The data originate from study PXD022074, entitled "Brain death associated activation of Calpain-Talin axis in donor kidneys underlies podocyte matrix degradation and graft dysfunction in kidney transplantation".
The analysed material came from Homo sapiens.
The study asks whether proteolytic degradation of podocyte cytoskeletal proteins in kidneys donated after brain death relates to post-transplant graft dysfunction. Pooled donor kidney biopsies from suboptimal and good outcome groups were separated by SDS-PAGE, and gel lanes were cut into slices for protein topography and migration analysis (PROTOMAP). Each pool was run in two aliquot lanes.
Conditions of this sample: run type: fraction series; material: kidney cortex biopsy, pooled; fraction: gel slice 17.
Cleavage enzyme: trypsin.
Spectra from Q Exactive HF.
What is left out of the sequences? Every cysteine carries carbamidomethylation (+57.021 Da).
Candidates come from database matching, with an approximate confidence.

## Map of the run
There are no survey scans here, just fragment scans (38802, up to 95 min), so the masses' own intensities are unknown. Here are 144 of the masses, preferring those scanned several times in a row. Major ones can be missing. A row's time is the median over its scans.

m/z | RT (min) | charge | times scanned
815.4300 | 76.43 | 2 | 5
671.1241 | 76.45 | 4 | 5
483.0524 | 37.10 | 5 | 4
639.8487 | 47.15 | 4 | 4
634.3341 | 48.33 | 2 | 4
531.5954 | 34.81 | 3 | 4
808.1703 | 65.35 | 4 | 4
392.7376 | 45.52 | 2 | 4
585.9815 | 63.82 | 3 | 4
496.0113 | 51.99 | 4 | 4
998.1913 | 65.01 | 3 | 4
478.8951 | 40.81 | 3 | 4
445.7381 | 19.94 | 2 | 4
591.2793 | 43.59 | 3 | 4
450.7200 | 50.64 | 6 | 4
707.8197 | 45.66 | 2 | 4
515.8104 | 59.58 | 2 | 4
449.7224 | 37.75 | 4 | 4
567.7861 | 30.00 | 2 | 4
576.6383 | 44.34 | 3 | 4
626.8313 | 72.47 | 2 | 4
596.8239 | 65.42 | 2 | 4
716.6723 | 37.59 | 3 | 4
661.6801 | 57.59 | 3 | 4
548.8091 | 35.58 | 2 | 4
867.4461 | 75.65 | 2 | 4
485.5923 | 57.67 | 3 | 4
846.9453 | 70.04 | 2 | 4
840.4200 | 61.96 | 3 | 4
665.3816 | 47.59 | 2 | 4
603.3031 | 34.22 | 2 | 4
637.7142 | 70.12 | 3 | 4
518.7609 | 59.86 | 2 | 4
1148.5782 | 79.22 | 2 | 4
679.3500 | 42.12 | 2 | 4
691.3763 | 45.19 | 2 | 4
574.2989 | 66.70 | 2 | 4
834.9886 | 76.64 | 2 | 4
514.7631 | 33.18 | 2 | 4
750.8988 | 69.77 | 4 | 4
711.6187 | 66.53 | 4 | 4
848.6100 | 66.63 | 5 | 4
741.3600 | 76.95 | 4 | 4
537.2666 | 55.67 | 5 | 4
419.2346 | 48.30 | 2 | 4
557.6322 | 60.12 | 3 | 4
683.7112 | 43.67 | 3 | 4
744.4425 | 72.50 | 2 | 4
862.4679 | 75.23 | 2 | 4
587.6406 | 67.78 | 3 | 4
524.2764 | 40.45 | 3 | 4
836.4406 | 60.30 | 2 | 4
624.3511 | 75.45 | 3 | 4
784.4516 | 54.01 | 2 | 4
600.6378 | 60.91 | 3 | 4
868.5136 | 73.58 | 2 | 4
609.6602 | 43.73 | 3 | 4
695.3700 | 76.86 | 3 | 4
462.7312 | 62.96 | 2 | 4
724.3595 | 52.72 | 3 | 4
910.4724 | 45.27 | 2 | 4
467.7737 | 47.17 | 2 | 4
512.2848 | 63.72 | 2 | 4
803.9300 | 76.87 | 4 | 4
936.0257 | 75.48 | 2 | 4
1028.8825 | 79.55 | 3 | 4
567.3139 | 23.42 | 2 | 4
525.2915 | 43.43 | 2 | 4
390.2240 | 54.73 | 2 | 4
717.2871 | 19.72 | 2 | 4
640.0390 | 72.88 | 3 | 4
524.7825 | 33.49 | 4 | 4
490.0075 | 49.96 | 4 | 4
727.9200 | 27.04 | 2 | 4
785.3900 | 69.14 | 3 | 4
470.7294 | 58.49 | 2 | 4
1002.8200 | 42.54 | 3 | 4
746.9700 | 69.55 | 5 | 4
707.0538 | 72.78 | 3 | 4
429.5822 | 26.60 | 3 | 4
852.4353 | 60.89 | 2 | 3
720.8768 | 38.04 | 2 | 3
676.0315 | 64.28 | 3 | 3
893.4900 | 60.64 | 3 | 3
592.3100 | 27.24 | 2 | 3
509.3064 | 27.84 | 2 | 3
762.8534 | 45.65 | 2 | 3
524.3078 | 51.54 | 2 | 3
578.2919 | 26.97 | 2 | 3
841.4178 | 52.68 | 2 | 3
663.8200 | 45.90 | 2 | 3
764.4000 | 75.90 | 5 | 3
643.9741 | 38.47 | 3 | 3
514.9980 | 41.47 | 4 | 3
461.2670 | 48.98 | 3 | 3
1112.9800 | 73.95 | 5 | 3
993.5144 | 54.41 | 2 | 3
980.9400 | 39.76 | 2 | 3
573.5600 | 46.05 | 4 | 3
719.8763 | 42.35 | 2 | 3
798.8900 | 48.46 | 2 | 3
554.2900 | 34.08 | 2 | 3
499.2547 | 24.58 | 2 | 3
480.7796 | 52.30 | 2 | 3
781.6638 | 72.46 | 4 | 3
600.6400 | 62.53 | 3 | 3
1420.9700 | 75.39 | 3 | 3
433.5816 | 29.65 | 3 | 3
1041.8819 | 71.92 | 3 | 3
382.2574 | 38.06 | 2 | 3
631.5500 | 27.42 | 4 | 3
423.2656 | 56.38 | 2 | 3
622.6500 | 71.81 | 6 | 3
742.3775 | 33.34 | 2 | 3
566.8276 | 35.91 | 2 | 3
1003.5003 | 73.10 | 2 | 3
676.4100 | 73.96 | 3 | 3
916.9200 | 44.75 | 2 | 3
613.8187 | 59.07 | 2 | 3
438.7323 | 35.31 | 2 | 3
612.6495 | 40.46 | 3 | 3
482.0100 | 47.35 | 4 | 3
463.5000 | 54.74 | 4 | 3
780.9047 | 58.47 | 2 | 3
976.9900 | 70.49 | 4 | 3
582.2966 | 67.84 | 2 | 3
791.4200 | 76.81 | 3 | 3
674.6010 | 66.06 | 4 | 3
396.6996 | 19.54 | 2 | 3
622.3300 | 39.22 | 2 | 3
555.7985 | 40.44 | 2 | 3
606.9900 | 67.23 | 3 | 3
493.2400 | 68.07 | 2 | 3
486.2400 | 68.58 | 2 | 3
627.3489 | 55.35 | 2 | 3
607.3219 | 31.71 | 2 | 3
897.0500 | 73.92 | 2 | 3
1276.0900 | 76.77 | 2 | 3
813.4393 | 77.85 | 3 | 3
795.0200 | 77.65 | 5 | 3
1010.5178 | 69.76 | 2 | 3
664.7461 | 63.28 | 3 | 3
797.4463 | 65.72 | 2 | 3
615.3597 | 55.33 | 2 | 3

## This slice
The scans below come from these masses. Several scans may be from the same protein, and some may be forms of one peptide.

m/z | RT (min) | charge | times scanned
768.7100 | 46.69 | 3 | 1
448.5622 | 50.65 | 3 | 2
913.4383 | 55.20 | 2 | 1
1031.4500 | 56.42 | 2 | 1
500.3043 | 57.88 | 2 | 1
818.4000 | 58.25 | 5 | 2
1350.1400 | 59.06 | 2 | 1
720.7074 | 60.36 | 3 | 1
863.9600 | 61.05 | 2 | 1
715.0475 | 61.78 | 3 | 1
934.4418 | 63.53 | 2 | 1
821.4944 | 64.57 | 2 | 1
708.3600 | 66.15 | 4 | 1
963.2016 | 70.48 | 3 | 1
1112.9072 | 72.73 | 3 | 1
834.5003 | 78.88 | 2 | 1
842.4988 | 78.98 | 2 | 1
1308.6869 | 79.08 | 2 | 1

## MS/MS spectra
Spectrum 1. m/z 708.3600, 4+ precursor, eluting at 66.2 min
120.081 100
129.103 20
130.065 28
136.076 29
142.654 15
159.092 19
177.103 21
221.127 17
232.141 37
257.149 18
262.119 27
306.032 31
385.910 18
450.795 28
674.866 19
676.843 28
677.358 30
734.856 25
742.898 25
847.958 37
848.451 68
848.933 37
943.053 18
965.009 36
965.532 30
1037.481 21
Peptide: WWDEQGVYAPLHSMNDLRVPFIR selected as M+1
Match probability: 0.60
Could also be: nothing close
Protein: Ubiquinone biosynthesis O-methyltransferase, mitochondrial (COQ3, Q9NZJ6), if the peptide is right
Marked peaks:
120.081 imm(F)
136.076 imm(Y)
159.092 imm(W)
450.795 y7^2
742.898 y12^2
847.958 y14^2
965.009 y16^2

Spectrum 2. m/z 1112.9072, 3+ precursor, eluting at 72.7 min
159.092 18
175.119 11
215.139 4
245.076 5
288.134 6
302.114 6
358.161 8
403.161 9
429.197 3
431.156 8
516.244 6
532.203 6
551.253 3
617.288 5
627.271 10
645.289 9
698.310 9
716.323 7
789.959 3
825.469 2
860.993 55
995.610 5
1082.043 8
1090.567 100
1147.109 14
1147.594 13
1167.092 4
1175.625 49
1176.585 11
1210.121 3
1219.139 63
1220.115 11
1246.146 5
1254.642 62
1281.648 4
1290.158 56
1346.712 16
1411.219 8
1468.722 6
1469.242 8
Peptide: ITWDELAASGLPSCDAAVNLAGENILNPLRR
Match probability: 0.99
Could also be: nothing close
Protein: Epimerase family protein SDR39U1 (SDR39U1, Q9NRG7)
Marked peaks:
159.092 imm(W)
175.119 y1
215.139 b2
245.076 internal DE
288.134 internal TW
302.114 internal WD
358.161 internal DEL
403.161 internal TWD
429.197 internal DELA
431.156 internal WDE
516.244 b4
532.203 internal TWDE
617.288 a5
627.271 b5-H2O
645.289 b5
789.959 y14^2
825.469 y15^2
860.993 y16^2
995.610 y8
1082.043 y20-NH3^2
1090.567 y20^2
1147.109 y21^2
1167.092 y22-NH3^2
1175.625 y22^2
1210.121 y23-H2O^2
1219.139 y23^2
1246.146 y24-NH3^2
1254.642 b12
1281.648 y25-NH3^2
1290.158 y25^2
1346.712 y26^2
1411.219 y27^2

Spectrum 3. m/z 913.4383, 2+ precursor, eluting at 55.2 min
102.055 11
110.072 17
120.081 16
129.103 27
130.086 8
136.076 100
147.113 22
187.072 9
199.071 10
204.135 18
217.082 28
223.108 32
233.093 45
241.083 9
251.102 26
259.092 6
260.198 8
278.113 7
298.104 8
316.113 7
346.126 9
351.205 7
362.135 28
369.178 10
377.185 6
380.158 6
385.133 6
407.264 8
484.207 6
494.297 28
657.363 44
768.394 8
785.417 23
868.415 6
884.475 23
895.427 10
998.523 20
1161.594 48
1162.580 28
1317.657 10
Peptide: YSEEGVYNVQYSFIK
Match probability: 0.99
Could also be: nothing close
Protein: Palmitoyl-protein thioesterase ABHD10, mitochondrial (ABHD10, Q9NUJ1)
Marked peaks:
102.055 imm(E)
120.081 imm(F)
129.103 y1-H2O
130.086 y1-NH3
136.076 imm(Y)
147.113 y1
187.072 internal EG
199.071 internal SE-H2O
217.082 internal SE
223.108 a2
233.093 b2-H2O
241.083 internal EE-H2O
251.102 b2
259.092 internal EE
260.198 y2
278.113 internal YN
298.104 internal EEG-H2O
316.113 internal EEG
346.126 internal SEE
362.135 b3-H2O
377.185 internal VYN
407.264 y3
494.297 y4
657.363 y5
768.394 y6-NH3
785.417 y6
884.475 y7
998.523 y8
1161.594 y9

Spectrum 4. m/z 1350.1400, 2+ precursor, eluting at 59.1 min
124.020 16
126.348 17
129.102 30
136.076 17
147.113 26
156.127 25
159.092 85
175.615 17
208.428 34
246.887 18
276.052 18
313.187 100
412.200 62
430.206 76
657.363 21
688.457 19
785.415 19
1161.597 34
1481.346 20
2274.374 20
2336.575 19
Peptide: GVWSMPSKYSEEGVYNVQYSFIK selected as M+1
Match probability: 0.60
Could also be: nothing close
Protein: Palmitoyl-protein thioesterase ABHD10, mitochondrial (ABHD10, Q9NUJ1), if the peptide is right
Marked peaks:
129.102 a2
136.076 imm(Y)
147.113 y1
159.092 imm(W)
313.187 internal PSK
412.200 b4-H2O
430.206 b4
657.363 y5
785.415 y6
1161.597 y9

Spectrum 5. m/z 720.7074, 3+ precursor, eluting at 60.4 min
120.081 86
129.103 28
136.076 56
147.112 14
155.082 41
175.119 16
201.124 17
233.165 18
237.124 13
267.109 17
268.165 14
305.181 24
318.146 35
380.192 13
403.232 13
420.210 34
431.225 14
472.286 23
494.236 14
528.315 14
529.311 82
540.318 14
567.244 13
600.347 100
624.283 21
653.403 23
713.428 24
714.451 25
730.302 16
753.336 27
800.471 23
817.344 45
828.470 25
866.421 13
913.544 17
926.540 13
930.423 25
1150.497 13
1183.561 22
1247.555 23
Peptide: GKSPGIIFIPGYLSYM[Oxidation]N[Deamidated]GTK
Match probability: 0.99
Could also be: nothing close
Protein: Palmitoyl-protein thioesterase ABHD10, mitochondrial (ABHD10, Q9NUJ1)
Marked peaks:
120.081 imm(F)
129.103 y1-H2O
136.076 imm(Y)
147.112 y1
155.082 internal PG
201.124 internal LS
268.165 internal PGI
305.181 y3
318.146 internal PGY
420.210 y4
431.225 internal IPGY
528.315 internal PGIIF
540.318 b6
567.244 y5
624.283 y11^2
653.403 b7
730.302 y6
753.336 y7-CH4SO
800.471 b8
817.344 y7
866.421 y8-CH4SO
913.544 b9
930.423 y8
1150.497 y10
1183.561 y11-CH4SO
1247.555 y11

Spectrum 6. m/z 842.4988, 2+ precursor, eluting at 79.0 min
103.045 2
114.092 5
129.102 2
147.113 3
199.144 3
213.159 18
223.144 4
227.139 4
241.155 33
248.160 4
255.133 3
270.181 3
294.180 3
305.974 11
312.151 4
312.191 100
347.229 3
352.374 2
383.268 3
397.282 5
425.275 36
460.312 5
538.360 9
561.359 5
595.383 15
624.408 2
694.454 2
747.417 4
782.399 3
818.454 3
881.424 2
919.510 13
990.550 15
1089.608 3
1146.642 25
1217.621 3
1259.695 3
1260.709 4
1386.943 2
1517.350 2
Peptide: [Acetyl]-VVALIGVATAADTLVTK
Match probability: 0.90
Could also be: nothing close
Protein: Palmitoyl-protein thioesterase ABHD10, mitochondrial (ABHD10, Q9NUJ1)
Marked peaks:
114.092 a1
129.102 y1-H2O
147.113 y1
213.159 a2
223.144 b2-H2O
241.155 b2
248.160 y2
270.181 internal IGV
294.180 b3-H2O
312.191 b3
347.229 y3
397.282 a4
425.275 b4
460.312 y4
538.360 b5
561.359 y5
595.383 b6
694.454 b7
747.417 y7
818.454 y8
919.510 y9
990.550 y10
1089.608 y11
1146.642 y12

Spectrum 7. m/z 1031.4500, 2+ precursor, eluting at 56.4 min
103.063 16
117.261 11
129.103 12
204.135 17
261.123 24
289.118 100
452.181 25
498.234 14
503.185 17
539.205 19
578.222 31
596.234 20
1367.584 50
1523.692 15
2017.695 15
Peptide: [Delta:H(2)C(2)]-FDYSGVGSSDGNSEESTLGK
Match probability: 0.40
Could also be: nothing close
Protein: Palmitoyl-protein thioesterase ABHD10, mitochondrial (ABHD10, Q9NUJ1), if the peptide is right
Marked peaks:
129.103 y1-H2O
204.135 y2
261.123 a2
289.118 b2
452.181 b3
539.205 b4
578.222 b5-H2O
596.234 b5
1367.584 y14
1523.692 y16

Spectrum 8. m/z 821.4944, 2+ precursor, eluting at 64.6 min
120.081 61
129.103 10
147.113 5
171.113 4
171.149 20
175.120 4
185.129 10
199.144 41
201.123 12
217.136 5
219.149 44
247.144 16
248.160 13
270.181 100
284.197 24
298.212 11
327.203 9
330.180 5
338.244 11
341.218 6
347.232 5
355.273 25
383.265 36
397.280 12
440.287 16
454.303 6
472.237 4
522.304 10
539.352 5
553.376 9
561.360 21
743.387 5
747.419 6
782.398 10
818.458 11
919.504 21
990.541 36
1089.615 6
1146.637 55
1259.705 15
Compared with scan 6, the neutral mass is about 42.01 Da lighter. Shared peaks include that scan's y3, y5, y7, y8, y9, y10, y11 and y12. Shifted by that mass: scan 6's b2 to 199.144, b3 to 270.181, b4 to 383.265, b6 to 553.376.
Peptide: VVALIGVATAADTLVTK
Match probability: 0.99
Could also be: nothing close
Protein: Palmitoyl-protein thioesterase ABHD10, mitochondrial (ABHD10, Q9NUJ1)
Marked peaks:
129.103 y1-H2O
147.113 y1
171.113 internal VA
171.149 a2
185.129 internal AL
199.144 b2
201.123 internal VT
248.160 y2
270.181 b3
284.197 internal VAL
298.212 internal ALI
341.218 internal IGVA
347.232 y3
355.273 a4
383.265 b4
397.280 internal VALI
553.376 b6
561.360 y5
747.419 y7
818.458 y8
919.504 y9
990.541 y10
1089.615 y11
1146.637 y12
1259.705 y13

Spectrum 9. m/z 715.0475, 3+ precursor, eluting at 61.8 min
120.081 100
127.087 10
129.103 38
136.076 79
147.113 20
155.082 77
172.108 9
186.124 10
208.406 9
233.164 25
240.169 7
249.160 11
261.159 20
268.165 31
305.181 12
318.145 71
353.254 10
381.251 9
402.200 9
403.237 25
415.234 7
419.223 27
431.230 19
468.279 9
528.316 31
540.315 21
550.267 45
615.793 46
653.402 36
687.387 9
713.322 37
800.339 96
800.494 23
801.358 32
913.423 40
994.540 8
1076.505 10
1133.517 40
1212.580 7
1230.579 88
Against scan 5, this peptide measures about 16.98 Da lighter. The peaks in common include scan 5's b6, b7, y1 and y3. Shifted by that mass, divided by the ion's charge: scan 5's y5 to 550.267, y6 to 713.322, y10 to 1133.517, y11 to 1230.579, y11^2 to 615.793.
Peptide: GKSPGIIFIPGYLSYMNGTK
Match probability: 0.99
Could also be: nothing close
Protein: Palmitoyl-protein thioesterase ABHD10, mitochondrial (ABHD10, Q9NUJ1)
Marked peaks:
120.081 imm(F)
127.087 internal PG-CO
129.103 y1-H2O
136.076 imm(Y)
147.113 y1
155.082 internal PG
186.124 b2
233.164 internal IF-CO
261.159 internal IF
268.165 internal PGI
305.181 y3
318.145 internal PGY
381.251 internal PGII
402.200 y4-NH3
415.234 internal FIPG
419.223 y4
431.230 internal IPGY
528.316 internal PGIIF
540.315 b6
550.267 y5
615.793 y11^2
653.402 b7
713.322 y6
1076.505 y9
1133.517 y10
1212.580 y11-H2O
1230.579 y11

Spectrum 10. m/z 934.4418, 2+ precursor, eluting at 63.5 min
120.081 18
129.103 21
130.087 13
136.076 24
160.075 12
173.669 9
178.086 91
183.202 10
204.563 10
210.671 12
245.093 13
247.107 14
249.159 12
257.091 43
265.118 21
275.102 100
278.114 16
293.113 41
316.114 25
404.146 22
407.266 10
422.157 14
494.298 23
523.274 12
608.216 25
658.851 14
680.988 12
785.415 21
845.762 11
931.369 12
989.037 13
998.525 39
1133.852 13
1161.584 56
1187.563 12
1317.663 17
Against scan 3, the neutral mass is about 42.01 Da heavier. Recurring here: that scan's y3, y4, y6, y8 and y9. Moved by the same mass: scan 3's b2 to 293.113.
Peptide: [Acetyl]-YSEEGVYNVQYSFIK
Match probability: 0.85
Could also be: nothing close
Protein: Palmitoyl-protein thioesterase ABHD10, mitochondrial (ABHD10, Q9NUJ1)
Marked peaks:
120.081 imm(F)
129.103 y1-H2O
130.087 y1-NH3
136.076 imm(Y)
178.086 a1
265.118 a2
275.102 b2-H2O
278.114 internal YN
293.113 b2
316.114 internal EEG
404.146 b3-H2O
407.266 y3
422.157 b3
494.298 y4
608.216 b5
785.415 y6
998.525 y8
1161.584 y9
1317.663 y11

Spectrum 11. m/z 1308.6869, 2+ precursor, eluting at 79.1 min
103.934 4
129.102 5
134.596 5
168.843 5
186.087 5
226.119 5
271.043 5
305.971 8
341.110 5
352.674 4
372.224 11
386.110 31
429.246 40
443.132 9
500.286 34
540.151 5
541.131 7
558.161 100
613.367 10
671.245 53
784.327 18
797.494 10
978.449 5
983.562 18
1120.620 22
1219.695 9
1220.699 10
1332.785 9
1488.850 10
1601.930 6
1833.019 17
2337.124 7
Peptide: CGGQ[Ammonia-loss]GDLLSGSLGVLVHWALLAGPQK
Match probability: 0.70
Could also be: nothing close
Protein: ATP-dependent (S)-NAD(P)H-hydrate dehydratase (NAXD, Q8IW45), if the peptide is right
Marked peaks:
129.102 y1-H2O
226.119 internal PQ
341.110 internal GQ[Ammonia-loss]GD
372.224 y3
386.110 b4
429.246 y4
443.132 b5
500.286 y5
540.151 b6-H2O
541.131 b6-NH3
558.161 b6
613.367 y6
671.245 b7
784.327 b8
797.494 y8
983.562 y9
1120.620 y10
1219.695 y11
1220.699 y11 iso1
1332.785 y12
1488.850 y14
1601.930 y15
1833.019 y18

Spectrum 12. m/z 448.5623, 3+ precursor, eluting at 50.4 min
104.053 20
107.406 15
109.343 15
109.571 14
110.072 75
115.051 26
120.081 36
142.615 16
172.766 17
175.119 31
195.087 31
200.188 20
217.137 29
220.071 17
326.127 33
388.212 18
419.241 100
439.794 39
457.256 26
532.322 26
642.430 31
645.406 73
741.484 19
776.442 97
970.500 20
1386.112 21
Peptide: GGGAMGHMLLPFR
Match probability: 0.99
Could also be: nothing close
Protein: Epimerase family protein SDR39U1 (SDR39U1, Q9NRG7)
Marked peaks:
104.053 imm(M)
110.072 imm(H)
115.051 b2
120.081 imm(F)
175.119 y1
195.087 internal GH
326.127 internal MGH
419.241 y3
457.256 y7^2
532.322 y4
645.406 y5
776.442 y6

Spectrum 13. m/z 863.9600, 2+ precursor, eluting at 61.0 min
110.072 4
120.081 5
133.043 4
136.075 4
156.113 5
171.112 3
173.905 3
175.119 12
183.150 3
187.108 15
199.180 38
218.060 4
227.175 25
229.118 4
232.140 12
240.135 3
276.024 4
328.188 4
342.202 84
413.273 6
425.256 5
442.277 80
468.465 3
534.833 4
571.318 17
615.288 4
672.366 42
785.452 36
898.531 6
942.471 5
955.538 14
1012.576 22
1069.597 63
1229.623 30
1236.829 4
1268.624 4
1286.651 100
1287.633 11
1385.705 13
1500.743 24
Peptide: ILDVGCGGGLLTEPLGR
Match probability: 0.99
Could also be: nothing close
Protein: Ubiquinone biosynthesis O-methyltransferase, mitochondrial (COQ3, Q9NZJ6)
Marked peaks:
133.043 imm(C(cam))
171.112 internal GL
175.119 y1
199.180 a2
218.060 internal GC
227.175 b2
229.118 internal LD
232.140 y2
328.188 internal LDV
342.202 b3
442.277 y4
571.318 y5
672.366 y6
785.452 y7
898.531 y8
942.471 b10
1012.576 y10
1069.597 y11
1229.623 y12
1286.651 y13
1385.705 y14
1500.743 y15

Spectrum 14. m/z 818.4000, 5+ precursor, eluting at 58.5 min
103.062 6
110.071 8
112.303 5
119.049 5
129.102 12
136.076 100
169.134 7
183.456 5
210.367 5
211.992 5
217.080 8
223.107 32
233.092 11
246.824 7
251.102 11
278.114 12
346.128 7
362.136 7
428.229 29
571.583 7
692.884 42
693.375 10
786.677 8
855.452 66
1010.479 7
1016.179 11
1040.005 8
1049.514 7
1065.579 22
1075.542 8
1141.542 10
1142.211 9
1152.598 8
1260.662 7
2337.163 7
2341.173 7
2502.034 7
Peptide: YSEEGVYNVQYSFIKEAEHHCLLHSPIPVNCPIR selected as M+2
Match probability: 0.50
Could also be: YSEEGVYN[Deamidated]VQYSFIKEAEHHCLLHSPIPVNCPIR selected as M+1 (prob. 0.10)
The extra dalton could be deamidation or an isotope peak.
Protein: Palmitoyl-protein thioesterase ABHD10, mitochondrial (ABHD10, Q9NUJ1), if the peptide is right
Marked peaks, taking the likeliest candidate:
110.071 imm(H)
136.076 imm(Y)
217.080 internal SE
223.107 a2
233.092 b2-H2O
251.102 b2
278.114 internal YN
362.136 b3-H2O
428.229 y7^2
692.884 y12-H2O^2
693.375 y12-NH3^2
855.452 y7
1040.005 y17^2
1065.579 y9
1075.542 y18^2
1152.598 y10
1260.662 y21^2

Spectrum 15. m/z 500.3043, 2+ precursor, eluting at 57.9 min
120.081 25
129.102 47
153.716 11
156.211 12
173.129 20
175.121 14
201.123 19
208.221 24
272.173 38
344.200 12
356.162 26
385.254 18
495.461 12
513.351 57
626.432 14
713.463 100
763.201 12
Peptide: [Acetyl]-MLSLKLPR
Match probability: 0.99
Could also be: nothing close
Protein: Membrane progestin receptor gamma (PAQR5, Q9NXK6)
Marked peaks:
173.129 internal LS-CO
175.121 y1
201.123 internal LS
272.173 y2
356.162 b3-H2O
385.254 y3
513.351 y4
626.432 y5
713.463 y6

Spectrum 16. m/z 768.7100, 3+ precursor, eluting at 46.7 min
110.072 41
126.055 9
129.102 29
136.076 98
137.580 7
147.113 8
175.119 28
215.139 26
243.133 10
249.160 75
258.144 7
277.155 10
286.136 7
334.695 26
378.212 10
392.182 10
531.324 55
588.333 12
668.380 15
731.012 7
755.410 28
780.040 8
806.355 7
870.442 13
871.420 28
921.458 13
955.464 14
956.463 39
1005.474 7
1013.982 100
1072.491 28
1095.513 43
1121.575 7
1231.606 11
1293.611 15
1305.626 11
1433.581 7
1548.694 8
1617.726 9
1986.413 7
Peptide: LYDAVLRGPMDSDDSHGSVLR selected as M+1
Match probability: 0.99
Could also be: nothing close
Protein: ATP-dependent (S)-NAD(P)H-hydrate dehydratase (NAXD, Q8IW45)
Marked peaks:
110.072 imm(H)
136.076 imm(Y)
175.119 y1
249.160 a2
277.155 b2
286.136 internal DAV
334.695 y6^2
378.212 y7^2
392.182 b3
531.324 y5
668.380 y6
755.410 y7
806.355 y15-NH3^2
870.442 y8
871.420 y16^2
956.463 y18^2
1005.474 y19-NH3^2
1013.982 y19^2
1072.491 y10
1095.513 y20^2
1231.606 b11
1548.694 b14
1617.726 b15-H2O

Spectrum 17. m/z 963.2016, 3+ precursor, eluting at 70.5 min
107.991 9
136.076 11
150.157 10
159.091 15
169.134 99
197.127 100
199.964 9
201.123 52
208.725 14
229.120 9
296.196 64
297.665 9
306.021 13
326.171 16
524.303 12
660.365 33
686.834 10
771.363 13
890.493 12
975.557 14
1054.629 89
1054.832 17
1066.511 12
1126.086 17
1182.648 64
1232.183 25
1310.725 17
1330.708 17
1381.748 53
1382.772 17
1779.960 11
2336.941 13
Peptide: DIPVVIDADGLWLVAQQPALIHGYRK
Match probability: 0.90
Could also be: nothing close
Protein: ATP-dependent (S)-NAD(P)H-hydrate dehydratase (NAXD, Q8IW45)
Marked peaks:
136.076 imm(Y)
159.091 imm(W)
169.134 internal PV-CO
197.127 internal PV
201.123 a2
229.120 b2
296.196 internal PVV
326.171 b3
524.303 b5
660.365 y5
890.493 y15^2
975.557 y17^2
1054.629 y9
1126.086 y20^2
1182.648 y21^2
1232.183 y22^2
1310.725 y11
1381.748 y12

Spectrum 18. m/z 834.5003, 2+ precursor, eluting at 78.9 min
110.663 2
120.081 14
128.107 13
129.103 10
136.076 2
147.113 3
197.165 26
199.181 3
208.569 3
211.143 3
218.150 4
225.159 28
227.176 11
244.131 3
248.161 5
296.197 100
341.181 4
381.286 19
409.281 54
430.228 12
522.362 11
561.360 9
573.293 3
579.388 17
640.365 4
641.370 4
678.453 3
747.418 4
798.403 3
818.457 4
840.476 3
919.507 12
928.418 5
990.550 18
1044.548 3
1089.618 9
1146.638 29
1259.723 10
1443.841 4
Against scan 8, this peptide measures about 26.01 Da heavier. Recurring here: that scan's y5, y7, y8, y9, y10, y11, y12 and y13. Shifted by that mass: that scan's b2 to 225.159, b3 to 296.197, b4 to 409.281, b6 to 579.388.
Peptide: [Delta:H(2)C(2)]-VVALIGVATAADTLVTK
Match probability: 0.90
Could also be: nothing close
Protein: Palmitoyl-protein thioesterase ABHD10, mitochondrial (ABHD10, Q9NUJ1)
Marked peaks:
129.103 y1-H2O
147.113 y1
197.165 a2
199.181 internal LI-CO
225.159 b2
227.176 internal LI
244.131 internal ATA
248.161 y2
296.197 b3
381.286 a4
409.281 b4
522.362 b5
561.360 y5
579.388 b6
678.453 b7
747.418 y7
818.457 y8
919.507 y9
990.550 y10
1089.618 y11
1146.638 y12
1259.723 y13
1443.841 y15

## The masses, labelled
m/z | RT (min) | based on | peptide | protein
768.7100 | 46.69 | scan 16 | LYDAVLRGPMDSDDSHGSVLR selected as M+1 | NAXD
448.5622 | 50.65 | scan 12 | GGGAMGHMLLPFR | SDR39U1
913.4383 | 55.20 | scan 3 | YSEEGVYNVQYSFIK | ABHD10
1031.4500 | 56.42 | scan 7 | [Delta:H(2)C(2)]-FDYSGVGSSDGNSEESTLGK (only a guess) | ABHD10, if the peptide is right
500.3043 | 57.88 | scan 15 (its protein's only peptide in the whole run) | [Acetyl]-MLSLKLPR | PAQR5 (rests on one peptide)
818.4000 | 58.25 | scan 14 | YSEEGVYNVQYSFIKEAEHHCLLHSPIPVNCPIR selected as M+2 (only a guess) | ABHD10, if the peptide is right
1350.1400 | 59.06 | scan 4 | GVWSMPSKYSEEGVYNVQYSFIK selected as M+1 (uncertain) | ABHD10, if the peptide is right
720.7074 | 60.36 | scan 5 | GKSPGIIFIPGYLSYM[Oxidation]N[Deamidated]GTK | ABHD10
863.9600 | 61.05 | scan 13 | ILDVGCGGGLLTEPLGR | COQ3
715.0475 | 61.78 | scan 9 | GKSPGIIFIPGYLSYMNGTK | ABHD10
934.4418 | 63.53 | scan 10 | [Acetyl]-YSEEGVYNVQYSFIK | ABHD10
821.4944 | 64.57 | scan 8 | VVALIGVATAADTLVTK | ABHD10
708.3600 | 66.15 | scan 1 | WWDEQGVYAPLHSMNDLRVPFIR selected as M+1 (uncertain) | COQ3, if the peptide is right
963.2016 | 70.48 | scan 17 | DIPVVIDADGLWLVAQQPALIHGYRK | NAXD
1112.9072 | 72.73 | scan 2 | ITWDELAASGLPSCDAAVNLAGENILNPLRR | SDR39U1
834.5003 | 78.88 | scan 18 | [Delta:H(2)C(2)]-VVALIGVATAADTLVTK | ABHD10
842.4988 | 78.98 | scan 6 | [Acetyl]-VVALIGVATAADTLVTK | ABHD10
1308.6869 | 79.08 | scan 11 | CGGQ[Ammonia-loss]GDLLSGSLGVLVHWALLAGPQK (uncertain) | NAXD, if the peptide is right

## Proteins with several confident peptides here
- Scans 2 and 12: 2 peptides of Epimerase family protein SDR39U1 (SDR39U1, Q9NRG7). These scans cover residues 39-69 and 164-176 of its 293 residues.
- Scans 3, 5, 6, 8, 9, 10 and 18: 3 peptides of Palmitoyl-protein thioesterase ABHD10, mitochondrial (ABHD10, Q9NUJ1). These scans cover residues 73-92, 169-185 and 209-223 of its 306 residues. Scans 4, 7 and 14 may belong here too.
- Scans 16 and 17: 2 peptides of ATP-dependent (S)-NAD(P)H-hydrate dehydratase (NAXD, Q8IW45). These scans cover residues 175-200 and 213-233 of its 347 residues. Scan 11 may belong here too.